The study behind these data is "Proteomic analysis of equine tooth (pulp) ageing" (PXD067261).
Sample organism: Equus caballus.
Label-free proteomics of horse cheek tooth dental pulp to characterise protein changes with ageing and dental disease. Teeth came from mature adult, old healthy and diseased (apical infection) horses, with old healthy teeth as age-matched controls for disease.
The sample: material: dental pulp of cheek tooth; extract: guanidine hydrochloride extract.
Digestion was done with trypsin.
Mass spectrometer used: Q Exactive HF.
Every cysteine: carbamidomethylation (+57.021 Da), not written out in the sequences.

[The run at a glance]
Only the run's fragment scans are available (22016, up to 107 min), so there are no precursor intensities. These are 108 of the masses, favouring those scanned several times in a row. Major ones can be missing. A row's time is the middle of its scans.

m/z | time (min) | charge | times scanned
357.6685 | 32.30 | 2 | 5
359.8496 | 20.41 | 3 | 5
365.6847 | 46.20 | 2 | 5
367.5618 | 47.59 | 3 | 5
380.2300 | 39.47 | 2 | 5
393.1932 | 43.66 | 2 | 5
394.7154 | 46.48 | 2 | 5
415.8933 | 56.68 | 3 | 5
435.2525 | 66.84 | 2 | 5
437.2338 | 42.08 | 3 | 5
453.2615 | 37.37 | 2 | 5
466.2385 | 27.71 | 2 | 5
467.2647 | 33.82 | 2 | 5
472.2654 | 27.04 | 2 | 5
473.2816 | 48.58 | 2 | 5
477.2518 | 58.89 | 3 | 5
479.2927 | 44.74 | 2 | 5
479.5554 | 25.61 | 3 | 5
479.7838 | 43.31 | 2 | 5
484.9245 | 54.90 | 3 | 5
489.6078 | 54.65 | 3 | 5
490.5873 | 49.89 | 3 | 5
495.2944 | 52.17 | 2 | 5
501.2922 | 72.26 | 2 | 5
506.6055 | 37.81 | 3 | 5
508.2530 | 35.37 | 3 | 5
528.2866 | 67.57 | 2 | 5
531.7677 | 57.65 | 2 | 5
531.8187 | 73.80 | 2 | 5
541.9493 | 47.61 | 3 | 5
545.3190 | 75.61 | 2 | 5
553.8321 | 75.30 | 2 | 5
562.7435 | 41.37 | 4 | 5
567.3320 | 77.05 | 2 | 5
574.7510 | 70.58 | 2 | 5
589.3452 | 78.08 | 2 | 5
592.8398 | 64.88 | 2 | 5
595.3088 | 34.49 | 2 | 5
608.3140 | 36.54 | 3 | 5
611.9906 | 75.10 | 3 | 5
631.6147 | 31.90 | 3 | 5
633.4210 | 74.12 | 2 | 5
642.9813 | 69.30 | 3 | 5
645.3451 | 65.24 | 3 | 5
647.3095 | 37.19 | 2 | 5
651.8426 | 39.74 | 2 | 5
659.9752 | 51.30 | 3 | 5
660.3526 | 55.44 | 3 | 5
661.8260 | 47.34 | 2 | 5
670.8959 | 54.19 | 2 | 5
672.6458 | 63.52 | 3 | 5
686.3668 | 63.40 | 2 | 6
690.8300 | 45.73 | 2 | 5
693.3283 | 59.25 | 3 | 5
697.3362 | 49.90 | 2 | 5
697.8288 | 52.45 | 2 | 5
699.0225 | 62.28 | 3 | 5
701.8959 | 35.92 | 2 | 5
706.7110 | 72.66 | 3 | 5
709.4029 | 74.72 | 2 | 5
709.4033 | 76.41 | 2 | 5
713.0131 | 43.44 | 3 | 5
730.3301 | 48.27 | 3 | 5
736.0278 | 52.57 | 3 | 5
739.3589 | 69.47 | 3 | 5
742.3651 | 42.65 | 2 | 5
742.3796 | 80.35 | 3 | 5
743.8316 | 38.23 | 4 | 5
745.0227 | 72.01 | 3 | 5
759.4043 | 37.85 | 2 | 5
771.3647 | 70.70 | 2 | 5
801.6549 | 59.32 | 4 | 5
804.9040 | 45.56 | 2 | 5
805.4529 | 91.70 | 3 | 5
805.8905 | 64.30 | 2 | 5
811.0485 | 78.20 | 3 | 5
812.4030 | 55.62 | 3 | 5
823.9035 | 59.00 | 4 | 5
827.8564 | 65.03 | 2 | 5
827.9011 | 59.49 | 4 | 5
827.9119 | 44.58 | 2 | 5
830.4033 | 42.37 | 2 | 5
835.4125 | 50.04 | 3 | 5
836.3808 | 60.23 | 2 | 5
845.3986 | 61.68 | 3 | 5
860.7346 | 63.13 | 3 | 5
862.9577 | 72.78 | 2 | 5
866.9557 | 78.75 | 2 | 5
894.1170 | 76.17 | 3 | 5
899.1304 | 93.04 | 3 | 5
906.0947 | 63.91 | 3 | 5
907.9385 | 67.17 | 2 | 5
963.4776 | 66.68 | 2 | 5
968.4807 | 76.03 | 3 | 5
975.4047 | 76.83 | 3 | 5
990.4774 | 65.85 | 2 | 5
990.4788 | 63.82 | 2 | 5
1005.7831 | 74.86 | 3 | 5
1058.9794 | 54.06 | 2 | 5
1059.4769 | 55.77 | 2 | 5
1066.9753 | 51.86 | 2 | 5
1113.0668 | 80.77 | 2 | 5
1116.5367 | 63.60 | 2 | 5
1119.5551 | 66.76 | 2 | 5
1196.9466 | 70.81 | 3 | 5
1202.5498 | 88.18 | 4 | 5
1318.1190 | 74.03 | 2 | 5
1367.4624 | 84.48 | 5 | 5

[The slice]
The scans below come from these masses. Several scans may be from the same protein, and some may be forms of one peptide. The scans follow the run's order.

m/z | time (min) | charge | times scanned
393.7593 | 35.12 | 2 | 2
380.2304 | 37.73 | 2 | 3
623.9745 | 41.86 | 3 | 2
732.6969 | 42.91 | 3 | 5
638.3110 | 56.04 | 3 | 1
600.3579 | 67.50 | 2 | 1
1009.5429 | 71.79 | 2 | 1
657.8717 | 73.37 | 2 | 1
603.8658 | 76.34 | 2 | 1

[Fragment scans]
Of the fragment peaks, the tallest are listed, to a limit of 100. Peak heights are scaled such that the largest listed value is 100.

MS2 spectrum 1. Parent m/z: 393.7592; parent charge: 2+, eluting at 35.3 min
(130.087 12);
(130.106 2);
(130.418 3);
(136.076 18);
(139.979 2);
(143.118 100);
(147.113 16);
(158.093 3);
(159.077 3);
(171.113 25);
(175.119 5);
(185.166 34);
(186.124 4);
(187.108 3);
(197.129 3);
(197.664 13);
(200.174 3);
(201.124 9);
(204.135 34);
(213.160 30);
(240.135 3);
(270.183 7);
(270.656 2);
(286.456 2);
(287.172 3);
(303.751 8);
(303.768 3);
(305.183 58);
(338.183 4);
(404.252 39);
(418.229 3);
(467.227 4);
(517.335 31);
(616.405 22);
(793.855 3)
Identified fragments: 147.113 y1 | 404.252 y3 | 517.335 y4 | 616.405 y5 | 171.113 b2 | 270.183 b3 | 130.087 y1-NH3 | 143.118 a2 | 185.166 internal LV-CO | 213.160 internal LV
Interpretation: GLVLKEK - 85%

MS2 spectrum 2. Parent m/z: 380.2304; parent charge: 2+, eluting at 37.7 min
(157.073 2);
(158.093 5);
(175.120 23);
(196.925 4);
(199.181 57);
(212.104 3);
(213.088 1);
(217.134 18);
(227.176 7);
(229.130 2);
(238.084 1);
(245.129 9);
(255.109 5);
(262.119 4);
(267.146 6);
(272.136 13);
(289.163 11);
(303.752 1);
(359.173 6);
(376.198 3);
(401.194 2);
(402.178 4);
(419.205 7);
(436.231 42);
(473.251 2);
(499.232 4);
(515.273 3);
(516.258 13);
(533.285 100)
Identified fragments: 175.120 y1 | 289.163 y3 | 436.231 y4 | 533.285 y5 | 267.146 y5++ | 227.176 b2 | 158.093 y1-NH3 | 272.136 y3-NH3 | 419.205 y4-NH3 | 516.258 y5-NH3 | 199.181 a2 | 217.134 internal PF-CO | 245.129 internal PF | 262.119 internal FGG | 359.173 internal PFGG
Interpretation: LLPFGGR - 95%

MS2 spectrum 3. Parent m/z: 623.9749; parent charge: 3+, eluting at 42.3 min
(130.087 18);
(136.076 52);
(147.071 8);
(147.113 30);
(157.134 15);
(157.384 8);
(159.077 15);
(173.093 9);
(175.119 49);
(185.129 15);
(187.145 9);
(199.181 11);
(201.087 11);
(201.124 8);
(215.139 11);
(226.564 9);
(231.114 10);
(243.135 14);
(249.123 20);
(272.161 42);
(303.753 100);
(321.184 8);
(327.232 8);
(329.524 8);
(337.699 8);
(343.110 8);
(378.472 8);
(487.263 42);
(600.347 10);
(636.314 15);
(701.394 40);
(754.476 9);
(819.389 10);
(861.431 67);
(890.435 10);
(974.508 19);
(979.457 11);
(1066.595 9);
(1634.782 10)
Identified fragments: nothing assigned
Interpretation: unassigned

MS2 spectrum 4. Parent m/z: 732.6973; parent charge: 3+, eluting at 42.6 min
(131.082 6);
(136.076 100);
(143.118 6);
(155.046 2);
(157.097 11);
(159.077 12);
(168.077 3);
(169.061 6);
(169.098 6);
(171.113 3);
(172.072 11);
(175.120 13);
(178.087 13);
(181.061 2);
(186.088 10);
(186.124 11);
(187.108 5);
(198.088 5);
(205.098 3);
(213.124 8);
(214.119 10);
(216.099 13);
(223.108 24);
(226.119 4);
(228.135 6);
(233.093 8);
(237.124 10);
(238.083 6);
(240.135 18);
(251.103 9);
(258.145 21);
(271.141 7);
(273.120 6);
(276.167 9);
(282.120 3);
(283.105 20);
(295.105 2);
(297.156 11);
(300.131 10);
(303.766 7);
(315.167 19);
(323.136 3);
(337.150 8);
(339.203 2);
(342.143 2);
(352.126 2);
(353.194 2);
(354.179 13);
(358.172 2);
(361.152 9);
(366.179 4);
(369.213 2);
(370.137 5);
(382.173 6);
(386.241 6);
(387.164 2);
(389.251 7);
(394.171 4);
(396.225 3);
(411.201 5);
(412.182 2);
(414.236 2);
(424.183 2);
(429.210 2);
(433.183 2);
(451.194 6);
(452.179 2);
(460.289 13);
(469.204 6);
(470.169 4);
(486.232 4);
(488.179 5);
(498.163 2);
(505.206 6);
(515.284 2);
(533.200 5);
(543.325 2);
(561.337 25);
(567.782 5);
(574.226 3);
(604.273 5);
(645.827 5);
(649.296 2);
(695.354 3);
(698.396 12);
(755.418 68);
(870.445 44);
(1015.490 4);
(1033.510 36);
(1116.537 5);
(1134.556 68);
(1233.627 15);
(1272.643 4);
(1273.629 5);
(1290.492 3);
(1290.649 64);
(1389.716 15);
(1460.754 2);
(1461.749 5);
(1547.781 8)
Identified fragments: nothing assigned
Interpretation: no reliable match

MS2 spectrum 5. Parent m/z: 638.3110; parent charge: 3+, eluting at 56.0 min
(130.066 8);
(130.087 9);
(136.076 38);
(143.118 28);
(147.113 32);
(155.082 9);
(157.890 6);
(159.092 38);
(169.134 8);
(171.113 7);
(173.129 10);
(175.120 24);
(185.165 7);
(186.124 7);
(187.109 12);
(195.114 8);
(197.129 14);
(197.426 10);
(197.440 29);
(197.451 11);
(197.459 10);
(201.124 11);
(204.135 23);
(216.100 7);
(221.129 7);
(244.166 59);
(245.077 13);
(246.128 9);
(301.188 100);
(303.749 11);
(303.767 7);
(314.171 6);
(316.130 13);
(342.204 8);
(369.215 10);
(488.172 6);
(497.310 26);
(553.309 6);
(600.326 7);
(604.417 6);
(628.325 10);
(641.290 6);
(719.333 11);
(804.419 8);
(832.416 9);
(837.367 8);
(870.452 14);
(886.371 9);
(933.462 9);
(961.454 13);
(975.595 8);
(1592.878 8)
Identified fragments: nothing assigned
Interpretation: unidentified

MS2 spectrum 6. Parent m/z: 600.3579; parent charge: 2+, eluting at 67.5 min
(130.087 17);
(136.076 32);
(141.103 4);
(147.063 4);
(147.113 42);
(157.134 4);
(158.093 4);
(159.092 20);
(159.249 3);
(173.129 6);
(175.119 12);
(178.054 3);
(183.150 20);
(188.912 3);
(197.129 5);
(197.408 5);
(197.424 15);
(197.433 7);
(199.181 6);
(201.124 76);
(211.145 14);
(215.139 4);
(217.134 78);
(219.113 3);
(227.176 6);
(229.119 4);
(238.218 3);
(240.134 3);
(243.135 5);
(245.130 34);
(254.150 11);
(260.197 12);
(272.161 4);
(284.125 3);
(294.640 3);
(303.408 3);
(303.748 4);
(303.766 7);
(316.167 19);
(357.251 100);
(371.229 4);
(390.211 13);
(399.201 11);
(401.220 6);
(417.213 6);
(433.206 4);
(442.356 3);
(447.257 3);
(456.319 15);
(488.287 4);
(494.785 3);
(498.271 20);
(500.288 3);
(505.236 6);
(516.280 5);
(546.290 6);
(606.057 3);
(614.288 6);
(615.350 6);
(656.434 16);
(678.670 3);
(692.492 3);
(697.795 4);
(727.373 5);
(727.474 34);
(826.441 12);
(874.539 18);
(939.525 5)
Identified fragments: 147.113 y1 | 260.197 y2 | 357.251 y3 | 456.319 y4 | 656.434 y6 | 727.474 y7 | 874.539 y8 | 229.119 b2 | 130.087 y1-NH3 | 201.124 a2 | 254.150 internal ATV-H2O | 272.161 internal ATV | 316.167 internal PFA | 371.229 internal ATVV | 417.213 internal PFAT | 516.280 internal PFATV | 615.350 internal PFATVV
Interpretation: DLPFATVVPLK - 99%

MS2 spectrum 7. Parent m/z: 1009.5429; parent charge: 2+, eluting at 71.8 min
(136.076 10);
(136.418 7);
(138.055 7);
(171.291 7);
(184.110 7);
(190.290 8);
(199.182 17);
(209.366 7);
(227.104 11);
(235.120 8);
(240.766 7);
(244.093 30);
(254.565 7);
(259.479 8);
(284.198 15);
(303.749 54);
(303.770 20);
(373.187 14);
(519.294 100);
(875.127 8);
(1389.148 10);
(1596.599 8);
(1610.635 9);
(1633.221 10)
Identified fragments: nothing assigned
Interpretation: unidentified

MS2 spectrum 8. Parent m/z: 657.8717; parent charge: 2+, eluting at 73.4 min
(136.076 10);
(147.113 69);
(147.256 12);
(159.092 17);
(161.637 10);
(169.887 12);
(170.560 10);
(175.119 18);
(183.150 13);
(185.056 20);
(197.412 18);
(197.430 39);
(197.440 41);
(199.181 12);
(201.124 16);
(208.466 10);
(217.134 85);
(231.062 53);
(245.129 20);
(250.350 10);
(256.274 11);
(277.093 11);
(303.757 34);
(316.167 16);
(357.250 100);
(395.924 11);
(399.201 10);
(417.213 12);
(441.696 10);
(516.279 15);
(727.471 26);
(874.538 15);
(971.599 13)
Relative to scan 6, the neutral mass is about 115.03 Da heavier. Shared peaks include scan 6's y1, y3, y7 and y8.
Identified fragments: 147.113 y1 | 357.250 y3 | 727.471 y7 | 874.538 y8 | 971.599 y9 | 231.062 b2 | 316.167 internal PFA | 417.213 internal PFAT | 516.279 internal PFATV
Interpretation: DDLPFATVVPLK - 99%

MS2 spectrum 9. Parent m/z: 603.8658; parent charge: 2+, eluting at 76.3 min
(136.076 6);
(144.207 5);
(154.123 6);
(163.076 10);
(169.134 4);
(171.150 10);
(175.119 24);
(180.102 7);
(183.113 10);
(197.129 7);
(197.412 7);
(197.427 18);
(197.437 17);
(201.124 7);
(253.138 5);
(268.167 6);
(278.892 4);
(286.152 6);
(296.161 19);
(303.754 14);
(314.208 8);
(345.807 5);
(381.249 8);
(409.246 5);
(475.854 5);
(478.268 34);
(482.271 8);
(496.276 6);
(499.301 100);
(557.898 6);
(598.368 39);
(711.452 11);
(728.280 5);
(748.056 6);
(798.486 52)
Identified fragments: 175.119 y1 | 499.301 y4 | 598.368 y5 | 711.452 y6 | 798.486 y7 | 296.161 b3 | 409.246 b4 | 496.276 b5 | 286.152 y2-NH3 | 482.271 y4-NH3 | 478.268 b5-H2O | 268.167 a3 | 381.249 a4 | 169.134 internal VP-CO | 183.113 internal LS-H2O | 197.129 internal VP | 201.124 internal LS | 314.208 internal LLS
Interpretation: [Gln->pyro-Glu]-QALLSLVPVQR - 99%

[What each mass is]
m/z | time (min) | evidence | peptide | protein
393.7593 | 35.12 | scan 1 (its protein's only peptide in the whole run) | GLVLKEK | CABIN1 (rests on one peptide)
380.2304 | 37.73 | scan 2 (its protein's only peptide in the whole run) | LLPFGGR | EIF6 (rests on one peptide)
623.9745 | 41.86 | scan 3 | unknown | -
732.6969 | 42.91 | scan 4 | unknown | -
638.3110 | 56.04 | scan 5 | unknown | -
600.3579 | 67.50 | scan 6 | DLPFATVVPLK | APOH
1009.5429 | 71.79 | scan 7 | unknown | -
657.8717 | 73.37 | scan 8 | DDLPFATVVPLK | APOH
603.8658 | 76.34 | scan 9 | [Gln->pyro-Glu]-QALLSLVPVQR | SLC4A1

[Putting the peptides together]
- Scans 6 and 8: 2 peptides of Beta-2-glycoprotein 1 (APOH, F6Z041). These scans cover residues 27-38 of its 345 residues.